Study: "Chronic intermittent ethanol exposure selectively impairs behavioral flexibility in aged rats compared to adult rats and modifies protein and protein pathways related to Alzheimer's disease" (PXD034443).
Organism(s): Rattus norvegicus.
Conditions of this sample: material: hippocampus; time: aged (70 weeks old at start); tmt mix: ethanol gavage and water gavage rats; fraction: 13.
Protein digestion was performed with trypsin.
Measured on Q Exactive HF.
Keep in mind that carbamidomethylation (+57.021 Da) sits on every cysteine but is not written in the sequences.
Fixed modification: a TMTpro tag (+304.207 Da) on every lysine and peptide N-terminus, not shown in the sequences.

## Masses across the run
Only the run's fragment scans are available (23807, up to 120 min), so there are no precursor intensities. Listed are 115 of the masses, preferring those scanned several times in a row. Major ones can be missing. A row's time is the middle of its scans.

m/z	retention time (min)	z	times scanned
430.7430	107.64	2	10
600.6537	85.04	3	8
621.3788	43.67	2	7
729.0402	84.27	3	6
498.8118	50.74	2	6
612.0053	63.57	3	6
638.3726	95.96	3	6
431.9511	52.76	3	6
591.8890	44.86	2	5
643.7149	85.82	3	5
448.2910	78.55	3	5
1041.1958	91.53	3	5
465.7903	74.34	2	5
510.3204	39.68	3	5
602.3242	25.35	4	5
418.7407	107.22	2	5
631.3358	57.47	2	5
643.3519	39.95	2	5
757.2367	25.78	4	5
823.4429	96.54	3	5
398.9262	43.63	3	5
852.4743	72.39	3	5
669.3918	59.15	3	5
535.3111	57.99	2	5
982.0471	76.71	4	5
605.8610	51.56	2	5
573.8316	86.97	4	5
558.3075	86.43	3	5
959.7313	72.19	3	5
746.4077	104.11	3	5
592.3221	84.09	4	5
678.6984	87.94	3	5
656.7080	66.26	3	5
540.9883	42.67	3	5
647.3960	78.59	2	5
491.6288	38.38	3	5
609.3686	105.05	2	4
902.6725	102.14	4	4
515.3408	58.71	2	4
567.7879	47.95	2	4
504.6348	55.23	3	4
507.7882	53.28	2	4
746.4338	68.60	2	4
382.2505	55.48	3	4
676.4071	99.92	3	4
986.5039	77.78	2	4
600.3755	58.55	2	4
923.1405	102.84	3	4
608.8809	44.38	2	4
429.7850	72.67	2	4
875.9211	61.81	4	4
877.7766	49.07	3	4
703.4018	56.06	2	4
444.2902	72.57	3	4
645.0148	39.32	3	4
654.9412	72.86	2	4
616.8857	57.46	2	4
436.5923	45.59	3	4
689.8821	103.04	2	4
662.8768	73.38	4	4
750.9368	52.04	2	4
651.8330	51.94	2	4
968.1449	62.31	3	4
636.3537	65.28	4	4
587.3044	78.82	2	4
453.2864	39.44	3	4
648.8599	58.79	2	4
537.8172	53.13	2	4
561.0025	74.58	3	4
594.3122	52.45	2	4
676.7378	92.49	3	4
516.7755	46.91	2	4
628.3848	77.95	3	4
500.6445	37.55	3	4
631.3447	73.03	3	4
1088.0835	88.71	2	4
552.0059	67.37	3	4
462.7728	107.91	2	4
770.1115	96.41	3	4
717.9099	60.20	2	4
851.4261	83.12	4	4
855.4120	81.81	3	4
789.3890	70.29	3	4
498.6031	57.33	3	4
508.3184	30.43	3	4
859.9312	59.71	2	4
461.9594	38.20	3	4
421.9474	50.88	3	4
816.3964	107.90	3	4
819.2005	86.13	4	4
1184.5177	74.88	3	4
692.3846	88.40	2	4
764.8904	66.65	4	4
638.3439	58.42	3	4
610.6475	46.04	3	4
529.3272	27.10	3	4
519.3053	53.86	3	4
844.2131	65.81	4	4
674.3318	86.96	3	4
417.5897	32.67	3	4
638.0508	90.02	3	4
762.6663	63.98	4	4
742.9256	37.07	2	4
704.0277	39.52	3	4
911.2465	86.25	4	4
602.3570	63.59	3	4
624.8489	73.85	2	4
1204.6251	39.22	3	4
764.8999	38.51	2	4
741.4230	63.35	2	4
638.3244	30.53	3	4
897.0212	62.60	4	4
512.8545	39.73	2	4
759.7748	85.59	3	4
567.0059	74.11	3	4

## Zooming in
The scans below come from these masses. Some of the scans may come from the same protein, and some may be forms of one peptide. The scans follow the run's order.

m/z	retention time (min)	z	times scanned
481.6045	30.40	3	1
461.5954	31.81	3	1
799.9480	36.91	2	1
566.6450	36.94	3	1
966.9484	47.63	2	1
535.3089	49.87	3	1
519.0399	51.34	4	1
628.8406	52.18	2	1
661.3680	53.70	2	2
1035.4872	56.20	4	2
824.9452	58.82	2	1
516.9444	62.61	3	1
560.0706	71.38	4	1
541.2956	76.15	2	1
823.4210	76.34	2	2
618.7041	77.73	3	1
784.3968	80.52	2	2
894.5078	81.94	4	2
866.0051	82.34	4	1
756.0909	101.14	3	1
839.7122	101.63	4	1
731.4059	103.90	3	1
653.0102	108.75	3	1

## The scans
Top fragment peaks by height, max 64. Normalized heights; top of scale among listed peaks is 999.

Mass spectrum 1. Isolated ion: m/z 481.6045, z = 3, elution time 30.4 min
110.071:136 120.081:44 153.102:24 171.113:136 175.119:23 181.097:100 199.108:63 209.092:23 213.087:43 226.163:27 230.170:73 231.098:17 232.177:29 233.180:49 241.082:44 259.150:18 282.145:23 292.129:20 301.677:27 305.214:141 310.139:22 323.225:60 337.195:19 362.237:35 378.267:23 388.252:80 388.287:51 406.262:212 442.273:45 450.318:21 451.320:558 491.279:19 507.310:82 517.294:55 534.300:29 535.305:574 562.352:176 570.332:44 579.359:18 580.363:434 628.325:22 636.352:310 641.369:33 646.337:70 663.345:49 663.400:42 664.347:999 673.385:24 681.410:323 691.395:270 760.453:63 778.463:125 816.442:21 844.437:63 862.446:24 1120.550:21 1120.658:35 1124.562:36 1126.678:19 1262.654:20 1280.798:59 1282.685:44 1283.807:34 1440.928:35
Assignment: TEEPTEK as its M+1 isotope
Reliability: high
Marked peaks:
b3: 664.347
b2: 535.305
y1: 451.320
y2: 580.363
y3: 681.410
a3: 636.352
b1: 406.262
y2-H2O: 562.352
intact tag: 305.214
internal-PT-CO: 171.113
y4: 778.463
internal-PT-H2O: 181.097
a2: 507.310
b3-H2O: 646.337
y4-H2O: 760.453
internal-PT: 199.108
b5-H2O: 844.437
b2-H2O: 517.294
internal-TE-H2O: 213.087
y3-H2O: 663.400
y1++: 226.163
b5: 862.446
a1: 378.267
internal-TE: 231.098

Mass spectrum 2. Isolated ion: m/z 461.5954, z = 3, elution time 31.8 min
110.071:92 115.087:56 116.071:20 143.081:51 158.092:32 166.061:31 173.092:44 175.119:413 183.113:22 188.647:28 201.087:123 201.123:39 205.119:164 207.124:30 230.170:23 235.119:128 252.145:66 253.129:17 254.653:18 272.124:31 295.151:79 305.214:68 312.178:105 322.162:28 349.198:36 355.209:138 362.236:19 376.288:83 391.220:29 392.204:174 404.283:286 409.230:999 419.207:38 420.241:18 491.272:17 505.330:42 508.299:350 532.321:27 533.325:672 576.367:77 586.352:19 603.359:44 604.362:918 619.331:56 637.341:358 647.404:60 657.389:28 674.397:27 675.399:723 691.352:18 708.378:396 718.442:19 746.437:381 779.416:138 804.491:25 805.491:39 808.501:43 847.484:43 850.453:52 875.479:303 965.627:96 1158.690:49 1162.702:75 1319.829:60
Assignment: VEAAAEVPHR
Reliability: very high
Marked peaks:
y3: 409.230
b3: 604.362
b4: 675.399
b2: 533.325
y1: 175.119
y6: 708.378
b5: 746.437
y5: 637.341
y4: 508.299
b6: 875.479
b1: 404.283
y3-NH3: 392.204
y3++: 205.119
y7: 779.416
internal-PH: 235.119
internal-EA: 201.087
y2: 312.178
imm. H: 110.071
a1: 376.288
y2-NH3: 295.151
a3: 576.367
intact tag: 305.214
a4: 647.404
internal-AA-CO: 115.087
y5-H2O: 619.331
y8: 850.453
internal-AA: 143.081
internal-EA-CO: 173.092
a6: 847.484
a2: 505.330
y1-NH3: 158.092
internal-EAA: 272.124
internal-PH-CO: 207.124
y3-H2O: 391.220
b4-H2O: 657.389
a5: 718.442
b3-H2O: 586.352
y6-NH3: 691.352
y4++: 254.653
y4-NH3: 491.272

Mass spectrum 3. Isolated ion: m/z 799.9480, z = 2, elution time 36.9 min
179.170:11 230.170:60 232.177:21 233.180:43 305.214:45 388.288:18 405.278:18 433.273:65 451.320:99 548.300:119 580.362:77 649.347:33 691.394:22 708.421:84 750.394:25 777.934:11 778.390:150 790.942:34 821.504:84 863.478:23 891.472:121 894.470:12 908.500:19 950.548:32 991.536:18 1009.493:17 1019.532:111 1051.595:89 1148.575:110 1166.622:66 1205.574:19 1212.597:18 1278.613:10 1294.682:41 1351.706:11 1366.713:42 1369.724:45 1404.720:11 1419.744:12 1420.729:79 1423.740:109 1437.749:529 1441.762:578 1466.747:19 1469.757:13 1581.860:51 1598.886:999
Assignment: QDTELQEK
Reliability: very high
Marked peaks:
p: 1598.886
b4: 778.390
b5: 891.472
b2: 548.300
b6: 1019.532
b7: 1148.575
y1: 451.320
y6: 1051.595
y3: 708.421
y4: 821.504
y2: 580.362
y7: 1166.622
b1: 433.273
intact tag: 305.214
p-H2O++: 790.942
b3: 649.347
y5: 950.548
a4: 750.394
a5: 863.478
y3-NH3: 691.394
a6: 991.536
a1: 405.278

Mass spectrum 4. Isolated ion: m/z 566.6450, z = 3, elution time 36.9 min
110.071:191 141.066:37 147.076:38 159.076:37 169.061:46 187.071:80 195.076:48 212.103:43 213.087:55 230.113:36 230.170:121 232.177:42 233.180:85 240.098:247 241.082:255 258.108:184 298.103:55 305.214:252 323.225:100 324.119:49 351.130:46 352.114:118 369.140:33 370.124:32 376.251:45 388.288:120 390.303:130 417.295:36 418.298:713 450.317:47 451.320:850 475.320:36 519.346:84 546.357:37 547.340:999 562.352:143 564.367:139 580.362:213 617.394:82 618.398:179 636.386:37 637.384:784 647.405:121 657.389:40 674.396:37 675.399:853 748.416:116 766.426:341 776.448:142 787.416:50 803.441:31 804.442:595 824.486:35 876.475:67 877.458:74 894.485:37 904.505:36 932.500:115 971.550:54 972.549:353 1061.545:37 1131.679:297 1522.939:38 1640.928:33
Assignment: LEQEQEGEK
Reliability: very high
Marked peaks:
b2: 547.340
b3: 675.399
y1: 451.320
y3: 637.384
b1: 418.298
b4: 804.442
y4: 766.426
intact tag: 305.214
internal-EQ-H2O: 240.098
y2: 580.362
internal-EQ: 258.108
y2-H2O: 562.352
a4: 776.448
a1: 390.303
a3: 647.405
y4-H2O: 748.416
b5: 932.500
a2: 519.346
internal-EG: 187.071
y5-NH3: 877.458
y5-H2O: 876.475
b4-NH3: 787.416
internal-EG-H2O: 169.061
b3-H2O: 657.389
y5: 894.485
b6: 1061.545
internal-EG-CO: 159.076
a5: 904.505
internal-EQ-CO: 230.113

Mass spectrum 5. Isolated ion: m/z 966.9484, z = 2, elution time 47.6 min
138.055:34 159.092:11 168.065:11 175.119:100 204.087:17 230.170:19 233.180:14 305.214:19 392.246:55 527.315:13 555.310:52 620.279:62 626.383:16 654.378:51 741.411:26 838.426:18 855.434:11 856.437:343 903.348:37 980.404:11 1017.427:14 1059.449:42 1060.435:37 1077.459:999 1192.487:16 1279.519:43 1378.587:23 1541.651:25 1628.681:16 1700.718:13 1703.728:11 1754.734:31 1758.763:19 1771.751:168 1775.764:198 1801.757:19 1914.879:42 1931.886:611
Assignment: SYVSDPGSSESGWDR
Reliability: very high
Marked peaks:
y10: 1077.459
b5: 856.437
y1: 175.119
y5: 620.279
b1: 392.246
b2: 555.310
b3: 654.378
y12: 1279.519
y10-H2O: 1059.449
y10-NH3: 1060.435
b4: 741.411
y14: 1541.651
y13: 1378.587
intact tag: 305.214
b14: 1758.763
b5-H2O: 838.426
a3: 626.383
y11: 1192.487
a2: 527.315
imm. W: 159.092
y9: 980.404

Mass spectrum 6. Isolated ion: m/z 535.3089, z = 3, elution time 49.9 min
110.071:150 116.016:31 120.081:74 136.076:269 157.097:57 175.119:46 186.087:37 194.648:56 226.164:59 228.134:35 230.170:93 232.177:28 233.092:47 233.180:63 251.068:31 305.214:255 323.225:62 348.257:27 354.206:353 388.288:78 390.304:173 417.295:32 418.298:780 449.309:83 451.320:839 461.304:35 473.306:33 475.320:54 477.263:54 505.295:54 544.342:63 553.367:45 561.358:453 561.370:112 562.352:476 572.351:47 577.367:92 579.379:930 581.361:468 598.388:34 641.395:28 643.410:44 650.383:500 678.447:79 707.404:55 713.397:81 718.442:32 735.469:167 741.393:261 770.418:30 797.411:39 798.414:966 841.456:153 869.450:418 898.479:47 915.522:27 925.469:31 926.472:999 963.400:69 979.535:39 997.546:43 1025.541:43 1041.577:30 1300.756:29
Assignment: IYCGAGVQK
Reliability: very high
Marked peaks:
b6: 926.472
b4: 798.414
y2: 579.379
y1: 451.320
b1: 418.298
y2-NH3: 562.352
b2: 581.361
b5: 869.450
imm. Y: 136.076
b3: 741.393
intact tag: 305.214
a1: 390.304
y4: 735.469
a5: 841.456
y2-H2O: 561.370
a3: 713.397
y3: 678.447
y1++: 226.164
internal-GV: 157.097
a6: 898.479
a2: 553.367
a7: 997.546
b7: 1025.541
internal-GAG: 186.087
internal-VQ: 228.134
y4-NH3: 718.442
a4: 770.418

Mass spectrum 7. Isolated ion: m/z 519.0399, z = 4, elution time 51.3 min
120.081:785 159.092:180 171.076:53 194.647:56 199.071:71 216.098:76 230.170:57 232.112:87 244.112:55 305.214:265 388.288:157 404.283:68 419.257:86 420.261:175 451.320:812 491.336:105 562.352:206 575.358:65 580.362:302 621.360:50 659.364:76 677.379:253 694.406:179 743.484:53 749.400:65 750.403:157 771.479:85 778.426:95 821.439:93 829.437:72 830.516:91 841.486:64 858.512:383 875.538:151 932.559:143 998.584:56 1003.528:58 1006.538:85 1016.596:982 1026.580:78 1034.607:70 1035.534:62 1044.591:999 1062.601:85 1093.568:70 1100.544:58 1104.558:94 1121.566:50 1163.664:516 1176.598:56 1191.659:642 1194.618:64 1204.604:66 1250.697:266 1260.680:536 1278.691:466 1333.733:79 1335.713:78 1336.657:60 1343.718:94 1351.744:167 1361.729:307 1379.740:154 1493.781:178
Assignment: NRPVSWFSTNEK
Reliability: very high
Marked peaks:
b6: 1044.591
a6: 1016.596
y1: 451.320
imm. F: 120.081
b7: 1191.659
b8-H2O: 1260.680
a7: 1163.664
b8: 1278.691
b5: 858.512
b9-H2O: 1361.729
y2: 580.362
a8: 1250.697
intact tag: 305.214
y3-NH3: 677.379
y2-H2O: 562.352
imm. W: 159.092
y3: 694.406
b10: 1493.781
a9: 1351.744
b9: 1379.740
y4-NH3: 778.426
a5: 830.516
b1: 419.257
b4: 771.479
b6-H2O: 1026.580
internal-TN: 216.098
b2: 575.358
b5-NH3: 841.486
a4: 743.484

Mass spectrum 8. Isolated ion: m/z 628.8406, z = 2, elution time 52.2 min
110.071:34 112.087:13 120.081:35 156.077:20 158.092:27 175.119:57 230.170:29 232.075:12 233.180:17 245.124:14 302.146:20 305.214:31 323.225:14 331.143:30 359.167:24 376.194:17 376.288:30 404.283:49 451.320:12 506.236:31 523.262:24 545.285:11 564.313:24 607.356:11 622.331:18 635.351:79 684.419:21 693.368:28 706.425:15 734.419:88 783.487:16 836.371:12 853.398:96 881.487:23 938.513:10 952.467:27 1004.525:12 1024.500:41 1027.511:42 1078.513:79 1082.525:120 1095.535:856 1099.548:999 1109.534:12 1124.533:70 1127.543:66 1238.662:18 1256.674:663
Assignment: VCAVFGGSR
Reliability: very high
Marked peaks:
p: 1256.674
y8: 853.398
b4: 734.419
b3: 635.351
y1: 175.119
b1: 404.283
imm. F: 120.081
intact tag: 305.214
y5-NH3: 506.236
a1: 376.288
y7: 693.368
y1-NH3: 158.092
y4-NH3: 359.167
b2: 564.313
y5: 523.262
b5: 881.487
y3-NH3: 302.146
y6: 622.331
y4: 376.194
a4: 706.425
y2-NH3: 245.124
imm. R-NH3: 112.087
y8-NH3: 836.371
a3: 607.356
b6: 938.513

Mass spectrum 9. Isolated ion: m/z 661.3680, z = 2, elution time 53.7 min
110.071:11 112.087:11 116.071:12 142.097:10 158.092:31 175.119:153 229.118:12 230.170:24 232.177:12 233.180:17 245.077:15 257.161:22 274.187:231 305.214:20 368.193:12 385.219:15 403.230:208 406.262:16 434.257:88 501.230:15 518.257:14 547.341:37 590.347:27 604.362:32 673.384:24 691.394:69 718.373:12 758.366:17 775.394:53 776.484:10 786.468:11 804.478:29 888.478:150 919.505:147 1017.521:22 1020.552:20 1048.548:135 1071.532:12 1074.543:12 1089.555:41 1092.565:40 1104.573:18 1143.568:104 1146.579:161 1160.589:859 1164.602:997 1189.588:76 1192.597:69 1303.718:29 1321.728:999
Assignment: ELGSLDEVR
Reliability: very high
Marked peaks:
p: 1321.728
y2: 274.187
y3: 403.230
y1: 175.119
y8: 888.478
b6: 919.505
b7: 1048.548
b1: 434.257
b4: 691.394
y7: 775.394
b2: 547.341
b3: 604.362
y1-NH3: 158.092
b5: 804.478
b4-H2O: 673.384
y2-NH3: 257.161
a7: 1020.552
intact tag: 305.214
y7-NH3: 758.366
a1: 406.262
y4-NH3: 501.230
y3-H2O: 385.219
y4: 518.257
y6: 718.373
imm. R-NH3: 112.087
b5-H2O: 786.468
a5: 776.484

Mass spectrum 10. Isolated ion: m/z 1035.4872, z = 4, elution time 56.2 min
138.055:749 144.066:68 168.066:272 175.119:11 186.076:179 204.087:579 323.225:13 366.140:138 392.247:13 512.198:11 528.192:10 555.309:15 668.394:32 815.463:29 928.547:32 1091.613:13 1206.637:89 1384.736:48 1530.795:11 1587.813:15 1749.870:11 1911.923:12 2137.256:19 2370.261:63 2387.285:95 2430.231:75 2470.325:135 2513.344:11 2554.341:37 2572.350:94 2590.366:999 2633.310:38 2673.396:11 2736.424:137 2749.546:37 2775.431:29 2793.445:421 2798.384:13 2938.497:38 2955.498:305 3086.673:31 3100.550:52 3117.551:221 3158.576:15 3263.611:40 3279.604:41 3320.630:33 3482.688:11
Assignment: SYIFIYDGNKNSTTR plus an N-glycan near 1752 Da; its composition is open
Reliability: high
Marked peaks:
Y1: 2590.366
ox HexNAc fragment: 138.055
ox HexNAc: 204.087
Y2: 2793.445
Y3: 2955.498
ox HexNAc-2H2O: 168.066
Y4: 3117.551
ox HexNAc-H2O: 186.076
ox HexHexNAc: 366.140
Y0: 2387.285
b7: 1206.637
ox HexNAc fragment: 144.066
Y5: 3279.604
b3: 668.394
b5: 928.547
b4: 815.463
b2: 555.309
b6: 1091.613
b1: 392.247
y1: 175.119
ox Hex2HexNAc: 528.192

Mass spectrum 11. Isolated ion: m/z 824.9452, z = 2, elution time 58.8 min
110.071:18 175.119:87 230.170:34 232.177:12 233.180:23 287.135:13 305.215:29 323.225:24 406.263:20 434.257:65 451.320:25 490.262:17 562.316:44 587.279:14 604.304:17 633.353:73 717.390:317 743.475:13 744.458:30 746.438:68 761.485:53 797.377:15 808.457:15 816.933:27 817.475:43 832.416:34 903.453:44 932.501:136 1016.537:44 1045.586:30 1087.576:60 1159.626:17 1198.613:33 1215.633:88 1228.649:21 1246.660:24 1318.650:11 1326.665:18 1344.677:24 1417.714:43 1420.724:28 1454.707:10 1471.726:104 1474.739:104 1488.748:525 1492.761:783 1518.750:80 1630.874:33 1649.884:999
Assignment: EQALADLNSVER
Reliability: very high
Marked peaks:
y6: 717.390
b6: 932.501
y11: 1215.633
y1: 175.119
b3: 633.353
b4: 746.438
b1: 434.257
y10: 1087.576
b2: 562.316
y8: 903.453
y9: 1016.537
b5: 817.475
y7: 832.416
y11-NH3: 1198.613
b7: 1045.586
intact tag: 305.215
b9: 1246.660
b9-H2O: 1228.649
a1: 406.263
y4: 490.262
b8: 1159.626
y5: 604.304
y5-NH3: 587.279
y2-NH3: 287.135

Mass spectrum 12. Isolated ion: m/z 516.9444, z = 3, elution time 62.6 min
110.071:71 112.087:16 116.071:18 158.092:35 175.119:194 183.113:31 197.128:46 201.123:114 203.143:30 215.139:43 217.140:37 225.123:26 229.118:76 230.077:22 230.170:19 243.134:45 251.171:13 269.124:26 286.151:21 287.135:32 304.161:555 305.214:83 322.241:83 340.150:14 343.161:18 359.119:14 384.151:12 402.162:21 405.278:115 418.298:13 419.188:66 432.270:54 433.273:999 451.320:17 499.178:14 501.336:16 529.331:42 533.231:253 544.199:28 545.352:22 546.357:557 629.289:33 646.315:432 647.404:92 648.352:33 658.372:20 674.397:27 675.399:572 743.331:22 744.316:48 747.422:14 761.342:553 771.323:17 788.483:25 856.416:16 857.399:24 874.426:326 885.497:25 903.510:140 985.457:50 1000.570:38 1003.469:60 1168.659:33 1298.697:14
Assignment: QLELDLNDER
Reliability: very high
Marked peaks:
b1: 433.273
b3: 675.399
b2: 546.357
y2: 304.161
y6: 761.342
y5: 646.315
y7: 874.426
y4: 533.231
y1: 175.119
b5: 903.510
a1: 405.278
internal-LD-CO: 201.123
a3: 647.404
intact tag: 305.214
internal-LD: 229.118
y3: 419.188
y8: 1003.469
y8-H2O: 985.457
y6-NH3: 744.316
internal-LE: 243.134
internal-LE-CO: 215.139
b2-NH3: 529.331
y1-NH3: 158.092
y5-NH3: 629.289
y2-NH3: 287.135
internal-LE-H2O: 225.123
b5-H2O: 885.497
b4: 788.483
y7-NH3: 857.399
y6-H2O: 743.331
internal-ND: 230.077
y3-NH3: 402.162
y2-H2O: 286.151
b3-NH3: 658.372
internal-DLN: 343.161
imm. R-NH3: 112.087
y7-H2O: 856.416
internal-NDE: 359.119

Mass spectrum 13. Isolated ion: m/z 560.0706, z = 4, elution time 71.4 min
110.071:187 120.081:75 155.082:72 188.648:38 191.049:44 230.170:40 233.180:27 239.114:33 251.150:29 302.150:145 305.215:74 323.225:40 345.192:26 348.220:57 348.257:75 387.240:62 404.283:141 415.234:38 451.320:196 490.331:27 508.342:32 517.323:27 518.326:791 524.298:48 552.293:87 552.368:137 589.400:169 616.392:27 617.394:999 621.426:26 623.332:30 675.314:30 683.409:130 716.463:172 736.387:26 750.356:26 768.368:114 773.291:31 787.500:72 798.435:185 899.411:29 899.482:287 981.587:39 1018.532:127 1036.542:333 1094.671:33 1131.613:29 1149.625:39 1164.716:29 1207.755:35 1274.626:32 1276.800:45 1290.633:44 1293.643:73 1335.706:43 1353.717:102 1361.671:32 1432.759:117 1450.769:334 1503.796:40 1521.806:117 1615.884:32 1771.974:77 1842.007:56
Assignment: VNVVAPGFIHTDMTK
Reliability: very high
Marked peaks:
b3: 617.394
b2: 518.326
y10: 1450.769
y6: 1036.542
y5: 899.482
y1: 451.320
imm. H: 110.071
y4: 798.435
b4: 716.463
a3: 589.400
internal-PGF: 302.150
b1: 404.283
y2: 552.368
y3: 683.409
y6-H2O: 1018.532
y10-H2O: 1432.759
y11: 1521.806
y9: 1353.717
internal-PGFIH: 552.293
imm. F: 120.081
intact tag: 305.215
b5: 787.500
internal-PG: 155.082
y9-H2O: 1335.706
y11-H2O: 1503.796
y7: 1149.625
internal-PGFI: 415.234
internal-HT: 239.114
y7-H2O: 1131.613
internal-IH: 251.150
a2: 490.331

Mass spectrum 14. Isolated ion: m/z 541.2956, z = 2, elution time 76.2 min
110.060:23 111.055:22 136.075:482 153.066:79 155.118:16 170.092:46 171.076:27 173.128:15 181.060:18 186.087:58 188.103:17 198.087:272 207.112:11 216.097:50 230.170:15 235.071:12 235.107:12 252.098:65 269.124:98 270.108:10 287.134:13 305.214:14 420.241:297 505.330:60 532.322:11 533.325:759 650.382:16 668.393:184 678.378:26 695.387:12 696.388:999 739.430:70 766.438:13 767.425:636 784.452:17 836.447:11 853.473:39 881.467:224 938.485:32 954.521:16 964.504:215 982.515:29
Assignment: unassigned

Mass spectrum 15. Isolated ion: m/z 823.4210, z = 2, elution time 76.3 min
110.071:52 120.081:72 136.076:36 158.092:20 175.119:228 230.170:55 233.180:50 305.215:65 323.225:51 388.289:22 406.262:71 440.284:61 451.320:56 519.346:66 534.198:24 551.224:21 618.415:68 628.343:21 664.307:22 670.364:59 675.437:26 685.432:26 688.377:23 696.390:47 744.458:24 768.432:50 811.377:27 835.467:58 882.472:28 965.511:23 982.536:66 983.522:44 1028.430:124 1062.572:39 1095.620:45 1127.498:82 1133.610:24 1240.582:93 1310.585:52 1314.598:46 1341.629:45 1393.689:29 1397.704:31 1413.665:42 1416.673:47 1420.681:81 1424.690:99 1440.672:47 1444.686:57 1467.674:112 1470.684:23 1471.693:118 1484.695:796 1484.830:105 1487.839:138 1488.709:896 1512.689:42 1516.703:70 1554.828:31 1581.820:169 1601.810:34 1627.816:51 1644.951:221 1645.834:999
Assignment: TLVGCFLCTDR
Reliability: very high
Marked peaks:
p: 1645.834
y1: 175.119
y8: 1028.430
y10: 1240.582
y9: 1127.498
imm. F: 120.081
b1: 406.262
b3: 618.415
b2: 519.346
b6: 982.536
intact tag: 305.215
b5: 835.467
b7: 1095.620
y6: 811.377
b4: 675.437
y4-NH3: 534.198
y5: 664.307
y4: 551.224
y1-NH3: 158.092

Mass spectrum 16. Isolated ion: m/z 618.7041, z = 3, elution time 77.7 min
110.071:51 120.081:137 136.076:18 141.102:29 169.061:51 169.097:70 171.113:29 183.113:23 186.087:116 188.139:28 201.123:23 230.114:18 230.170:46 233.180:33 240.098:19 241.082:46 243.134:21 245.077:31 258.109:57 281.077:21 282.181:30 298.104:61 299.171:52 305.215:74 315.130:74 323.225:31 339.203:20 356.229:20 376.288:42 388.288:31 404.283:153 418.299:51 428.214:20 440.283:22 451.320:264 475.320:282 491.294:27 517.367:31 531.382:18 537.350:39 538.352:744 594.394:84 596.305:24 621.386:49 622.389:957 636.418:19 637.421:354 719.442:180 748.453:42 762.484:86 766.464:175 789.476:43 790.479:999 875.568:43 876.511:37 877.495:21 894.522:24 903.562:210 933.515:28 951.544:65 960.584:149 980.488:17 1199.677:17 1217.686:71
Assignment: VAFPALGQEVSK
Reliability: very high
Marked peaks:
b5: 790.479
b3: 622.389
y2: 538.352
y3: 637.421
b2: 475.320
y1: 451.320
b6: 903.562
b4: 719.442
y4: 766.464
b1: 404.283
b7: 960.584
imm. F: 120.081
internal-GQ: 186.087
a5: 762.484
a3: 594.394
internal-GQE: 315.130
intact tag: 305.215
b9: 1217.686
internal-PA: 169.097
y6: 951.544
internal-QE: 258.109
internal-LGQ: 299.171
a6: 875.568
a1: 376.288
y4-H2O: 748.453
y5-H2O: 876.511
internal-PAL: 282.181
internal-PA-CO: 141.102
internal-LG: 171.113
internal-PALGQE: 596.305
y5: 894.522
y5-NH3: 877.495
internal-LGQE: 428.214
internal-PALG: 339.203
internal-QE-H2O: 240.098
internal-QE-CO: 230.114
b9-H2O: 1199.677

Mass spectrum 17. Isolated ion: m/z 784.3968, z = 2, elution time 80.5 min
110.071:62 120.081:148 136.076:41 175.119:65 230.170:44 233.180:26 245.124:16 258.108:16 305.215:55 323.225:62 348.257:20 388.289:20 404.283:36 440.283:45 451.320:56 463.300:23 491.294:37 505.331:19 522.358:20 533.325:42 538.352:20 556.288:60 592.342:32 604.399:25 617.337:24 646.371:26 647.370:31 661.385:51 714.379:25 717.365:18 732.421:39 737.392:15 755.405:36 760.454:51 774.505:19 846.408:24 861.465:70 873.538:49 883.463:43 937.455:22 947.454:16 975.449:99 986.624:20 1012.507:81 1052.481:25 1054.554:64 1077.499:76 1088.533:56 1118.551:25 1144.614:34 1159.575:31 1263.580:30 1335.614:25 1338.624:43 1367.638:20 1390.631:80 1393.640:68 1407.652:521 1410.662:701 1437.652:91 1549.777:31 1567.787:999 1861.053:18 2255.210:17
Assignment: WTYQEFFSR
Reliability: high
Marked peaks:
p: 1567.787
imm. F: 120.081
b5: 1012.507
y8: 1077.499
y1: 175.119
y4: 556.288
intact tag: 305.215
b4: 883.463
imm. Y: 136.076
b1: 491.294
b3: 755.405
b2: 592.342
b6: 1159.575
a1: 463.300
y2-NH3: 245.124
b3-H2O: 737.392

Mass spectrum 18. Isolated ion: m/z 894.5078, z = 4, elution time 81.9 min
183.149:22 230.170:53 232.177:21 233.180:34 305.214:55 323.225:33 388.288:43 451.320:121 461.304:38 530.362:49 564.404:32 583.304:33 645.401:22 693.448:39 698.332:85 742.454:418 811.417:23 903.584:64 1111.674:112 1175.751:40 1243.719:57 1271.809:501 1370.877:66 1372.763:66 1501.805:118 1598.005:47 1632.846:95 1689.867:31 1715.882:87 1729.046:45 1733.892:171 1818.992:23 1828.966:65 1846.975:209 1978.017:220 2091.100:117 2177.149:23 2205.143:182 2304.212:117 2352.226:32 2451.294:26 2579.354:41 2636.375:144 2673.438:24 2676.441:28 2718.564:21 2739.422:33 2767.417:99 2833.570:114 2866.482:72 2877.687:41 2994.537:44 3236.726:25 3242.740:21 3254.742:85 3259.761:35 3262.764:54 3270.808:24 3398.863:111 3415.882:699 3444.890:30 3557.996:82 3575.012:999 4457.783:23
Assignment: YDDLKEEMTLMLNVPKPGHK
Reliability: very high
Marked peaks:
p: 3575.012
y6: 1271.809
y4: 742.454
b11: 1978.017
b10: 1846.975
b13: 2205.143
b9: 1733.892
y1: 451.320
b7: 1501.805
b14: 2304.212
b12: 2091.100
b16: 2833.570
b8: 1632.846
b9-H2O: 1715.882
b3: 698.332
b6: 1372.763
y7: 1370.877
b10-H2O: 1828.966
b5: 1243.719
intact tag: 305.214
internal-PK: 530.362
y9: 1598.005
y10: 1729.046
y17: 2877.687
b2: 583.304
a13: 2177.149
a10: 1818.992
b4: 811.417
y3: 645.401

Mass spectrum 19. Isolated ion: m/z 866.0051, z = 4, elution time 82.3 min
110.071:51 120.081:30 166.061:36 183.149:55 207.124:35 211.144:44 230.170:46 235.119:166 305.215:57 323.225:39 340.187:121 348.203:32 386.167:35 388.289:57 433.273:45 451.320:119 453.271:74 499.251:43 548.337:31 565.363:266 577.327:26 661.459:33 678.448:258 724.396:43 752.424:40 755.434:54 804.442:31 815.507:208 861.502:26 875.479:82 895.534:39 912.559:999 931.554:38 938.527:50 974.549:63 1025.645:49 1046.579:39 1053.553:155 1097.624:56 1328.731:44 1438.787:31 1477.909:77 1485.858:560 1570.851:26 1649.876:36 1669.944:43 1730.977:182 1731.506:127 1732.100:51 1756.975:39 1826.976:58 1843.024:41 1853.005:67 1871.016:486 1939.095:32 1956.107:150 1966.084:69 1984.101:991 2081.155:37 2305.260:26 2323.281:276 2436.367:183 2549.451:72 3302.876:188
Assignment: QGSFTIDKPSSNIPIELIPHINK
Reliability: very high
Marked peaks:
y5: 912.559
b13: 1984.101
b8: 1485.858
b12: 1871.016
b16: 2323.281
y2: 565.363
y3: 678.448
y4: 815.507
b17: 2436.367
internal-PH: 235.119
b7: 1053.553
a13: 1956.107
internal-PIE: 340.187
y1: 451.320
y10: 1477.909
internal-IPIE: 453.271
b18: 2549.451
b13-H2O: 1966.084
b12-H2O: 1853.005
intact tag: 305.215
b15++: 1097.624
internal-IP-CO: 183.149
imm. H: 110.071
b6: 938.527
y6: 1025.645
b1: 433.273
internal-IP: 211.144
b4: 724.396
b10: 1669.944
internal-PSSNI: 499.251
a12: 1843.024
y5-NH3: 895.534
b11: 1756.975
b14: 2081.155
internal-PSSN: 386.167
internal-PH-CO: 207.124
internal-IPH: 348.203
y2-NH3: 548.337
imm. F: 120.081
p-H2O++++: 861.502
b16-H2O: 2305.260
b3: 577.327

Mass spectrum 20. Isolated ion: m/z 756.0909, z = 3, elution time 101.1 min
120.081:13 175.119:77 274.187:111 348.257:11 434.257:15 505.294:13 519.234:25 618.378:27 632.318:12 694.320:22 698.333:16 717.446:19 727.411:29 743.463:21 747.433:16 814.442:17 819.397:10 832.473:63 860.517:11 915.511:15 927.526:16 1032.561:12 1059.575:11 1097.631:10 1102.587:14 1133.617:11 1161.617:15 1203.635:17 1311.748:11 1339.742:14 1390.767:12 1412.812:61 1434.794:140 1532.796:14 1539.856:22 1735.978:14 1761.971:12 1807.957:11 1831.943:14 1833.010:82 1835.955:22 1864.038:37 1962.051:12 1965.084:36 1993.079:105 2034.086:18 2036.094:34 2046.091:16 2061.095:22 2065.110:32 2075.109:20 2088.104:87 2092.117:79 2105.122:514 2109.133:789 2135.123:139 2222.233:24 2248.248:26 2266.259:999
Assignment: EALVDTLTGILSPVQEVR + a sodium ion in place of a proton (+21.982 Da) (site open)
Reliability: high
Marked peaks:
p: 2266.259
y2: 274.187
b16: 1993.079
y17: 1833.010
y1: 175.119
y13: 1412.812
b15: 1864.038
a16: 1965.084
y6: 727.411
b3: 618.378
b12: 1539.856
b17-NH3: 2075.109
b4: 717.446
y7: 814.442
y8: 927.526
b1: 434.257
b10: 1339.742
b14: 1735.978
y14-NH3: 1532.796
b2: 505.294
y16: 1761.971
a10: 1311.748
y10: 1097.631

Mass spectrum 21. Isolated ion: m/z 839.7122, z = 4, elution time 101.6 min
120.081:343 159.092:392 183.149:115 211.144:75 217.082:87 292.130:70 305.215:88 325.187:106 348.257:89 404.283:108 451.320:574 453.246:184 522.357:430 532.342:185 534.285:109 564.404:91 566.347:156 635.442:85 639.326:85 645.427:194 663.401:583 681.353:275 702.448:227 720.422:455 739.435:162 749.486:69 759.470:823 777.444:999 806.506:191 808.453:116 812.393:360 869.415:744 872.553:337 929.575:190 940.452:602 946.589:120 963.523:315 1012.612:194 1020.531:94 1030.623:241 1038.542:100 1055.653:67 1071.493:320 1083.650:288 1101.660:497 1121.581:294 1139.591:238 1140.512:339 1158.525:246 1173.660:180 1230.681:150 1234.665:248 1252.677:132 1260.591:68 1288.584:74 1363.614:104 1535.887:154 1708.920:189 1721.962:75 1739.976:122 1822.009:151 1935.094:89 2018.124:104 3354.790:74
Assignment: VQLGGLGTAPLNQWVSEAGPLWGGPDK
Reliability: very high
Marked peaks:
y5: 777.444
b5: 759.470
y3: 663.401
y1: 451.320
b9: 1101.660
y4: 720.422
imm. W: 159.092
b6: 872.553
y6: 963.523
b9-H2O: 1083.650
b8: 1030.623
b4: 702.448
b8-H2O: 1012.612
b3: 645.427
b7: 929.575
b2: 532.342
internal-PLNQ: 453.246
y8: 1173.660
y2: 566.347
b13-H2O: 1535.887
b15-NH3: 1822.009
y9: 1230.681
b14: 1739.976
internal-PL-CO: 183.149
b1: 404.283
internal-PLN: 325.187
intact tag: 305.215
internal-SE: 217.082
internal-PLNQW: 639.326
internal-PL: 211.144
b14-H2O: 1721.962

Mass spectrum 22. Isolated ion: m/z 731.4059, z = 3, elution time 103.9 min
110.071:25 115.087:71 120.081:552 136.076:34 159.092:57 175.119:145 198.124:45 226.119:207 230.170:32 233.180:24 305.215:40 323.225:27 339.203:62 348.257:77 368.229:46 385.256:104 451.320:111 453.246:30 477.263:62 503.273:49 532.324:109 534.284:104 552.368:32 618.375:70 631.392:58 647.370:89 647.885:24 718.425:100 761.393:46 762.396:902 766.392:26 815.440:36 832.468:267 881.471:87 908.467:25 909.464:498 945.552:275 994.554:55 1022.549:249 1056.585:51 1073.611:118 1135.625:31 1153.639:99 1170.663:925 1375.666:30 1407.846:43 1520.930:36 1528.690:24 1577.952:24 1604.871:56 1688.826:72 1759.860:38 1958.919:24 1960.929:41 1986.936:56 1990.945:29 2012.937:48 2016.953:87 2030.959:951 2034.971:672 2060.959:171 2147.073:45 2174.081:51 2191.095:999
Assignment: GDGLDFLPQLNSVFPLR
Reliability: very high
Marked peaks:
y10: 1170.663
b5: 762.396
imm. F: 120.081
b6: 909.464
y8: 945.552
y7: 832.468
b7: 1022.549
internal-PQ: 226.119
y1: 175.119
y9: 1073.611
y4: 532.324
y3: 385.256
b3: 534.284
y6: 718.425
y10-NH3: 1153.639
b4: 647.370
a6: 881.471
internal-LPQ: 339.203
b2: 477.263
y5: 631.392
a7: 994.554
y9-NH3: 1056.585
y3-NH3: 368.229
internal-PQ-CO: 198.124
intact tag: 305.215
y7-NH3: 815.440
internal-PQLN: 453.246

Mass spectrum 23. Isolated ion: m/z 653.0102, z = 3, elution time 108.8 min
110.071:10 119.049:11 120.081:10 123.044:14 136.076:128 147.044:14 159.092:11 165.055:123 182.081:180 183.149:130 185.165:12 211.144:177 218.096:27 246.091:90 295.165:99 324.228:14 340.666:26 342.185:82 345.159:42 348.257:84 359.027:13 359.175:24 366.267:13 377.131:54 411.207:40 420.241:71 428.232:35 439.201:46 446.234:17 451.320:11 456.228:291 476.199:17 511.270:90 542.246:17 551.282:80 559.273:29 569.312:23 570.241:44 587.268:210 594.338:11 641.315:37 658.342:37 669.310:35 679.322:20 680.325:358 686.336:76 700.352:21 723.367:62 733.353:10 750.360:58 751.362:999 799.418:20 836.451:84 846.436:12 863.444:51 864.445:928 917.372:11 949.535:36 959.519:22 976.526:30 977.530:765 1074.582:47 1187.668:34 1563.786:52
Assignment: DMEALLPLMNMVIY
Reliability: very high
Marked peaks:
b4: 751.362
b5: 864.445
b6: 977.530
b3: 680.325
internal-PLMN: 456.228
internal-PLMNM: 587.268
y1: 182.081
internal-LP: 211.144
internal-LP-CO: 183.149
imm. Y: 136.076
y2: 295.165
internal-MN: 246.091
a5: 836.451
internal-PLM: 342.185
b2: 551.282
internal-PLMNMV: 686.336
b1: 420.241
a4: 723.367
internal-MNM: 377.131
b11: 1563.786
b7: 1074.582
internal-NMV: 345.159
a6: 949.535
b8: 1187.668
internal-MN-CO: 218.096
internal-LMN: 359.175
b6-H2O: 959.519
internal-MNMV: 476.199
internal-LLP: 324.228
b5-H2O: 846.436
b4-H2O: 733.353

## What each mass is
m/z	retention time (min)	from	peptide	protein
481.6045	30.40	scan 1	TEEPTEK as its M+1 isotope	Myo5a
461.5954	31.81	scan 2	VEAAAEVPHR	Cep170
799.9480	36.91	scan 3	QDTELQEK	Cep170
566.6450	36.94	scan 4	LEQEQEGEK	Add2
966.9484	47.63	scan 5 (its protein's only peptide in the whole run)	SYVSDPGSSESGWDR	Timmdc1 (rests on one peptide)
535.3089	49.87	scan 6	IYCGAGVQK	Pcmtd1
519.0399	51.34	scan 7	NRPVSWFSTNEK	Cd47 (or a close relative)
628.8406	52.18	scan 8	VCAVFGGSR	Cbr4
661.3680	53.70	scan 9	ELGSLDEVR	Blvra
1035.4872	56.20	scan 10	SYIFIYDGNKNSTTR carrying about 1752 Da of N-glycan of unsettled composition	Cd47 (or a close relative)
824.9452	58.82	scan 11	EQALADLNSVER	Tacc1
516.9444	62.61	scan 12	QLELDLNDER	Myo5a
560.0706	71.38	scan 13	VNVVAPGFIHTDMTK	Cbr4
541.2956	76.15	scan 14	no label	-
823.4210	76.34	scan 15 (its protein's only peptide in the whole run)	TLVGCFLCTDR	Naa38 (rests on one peptide)
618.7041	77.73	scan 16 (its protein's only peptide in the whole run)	VAFPALGQEVSK	Epg5 (rests on one peptide)
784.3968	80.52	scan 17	WTYQEFFSR	Myo5a
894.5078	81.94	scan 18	YDDLKEEMTLMLNVPKPGHK	Myo5a
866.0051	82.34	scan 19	QGSFTIDKPSSNIPIELIPHINK	Cep170
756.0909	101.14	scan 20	EALVDTLTGILSPVQEVR + a sodium ion in place of a proton (+21.982 Da) (site open)	Ipo9
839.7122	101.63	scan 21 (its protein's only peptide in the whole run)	VQLGGLGTAPLNQWVSEAGPLWGGPDK	Gigyf1 (rests on one peptide)
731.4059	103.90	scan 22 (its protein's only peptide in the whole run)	GDGLDFLPQLNSVFPLR	Nedd1 (rests on one peptide)
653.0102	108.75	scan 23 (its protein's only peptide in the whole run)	DMEALLPLMNMVIY	Ccdc47 (rests on one peptide)

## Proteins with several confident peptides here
- Scans 1, 12, 17 and 18: 4 peptides of Unconventional myosin-Va (Myo5a, Q9QYF3). These scans cover residues 701-709, 1066-1075, 1092-1111 and 1140-1146 of its 1828 residues.
- Scans 2, 3 and 19: 3 peptides of Centrosomal protein 170 (Cep170, A0A0G2K315). These scans cover residues 143-152, 730-737 and 889-911 of its 1650 residues.
- Scans 7 and 10: 2 peptides of Isoform 2 of Leukocyte surface antigen CD47 (Cd47, P97829-2). These scans cover residues 60-74 and 126-137 of its 318 residues. Each could also come from a close relative.
- Scans 8 and 13: 2 peptides of 3-oxoacyl-[acyl-carrier-protein] reductase (Cbr4, Q7TS56). These scans cover residues 4-12 and 172-186 of its 236 residues.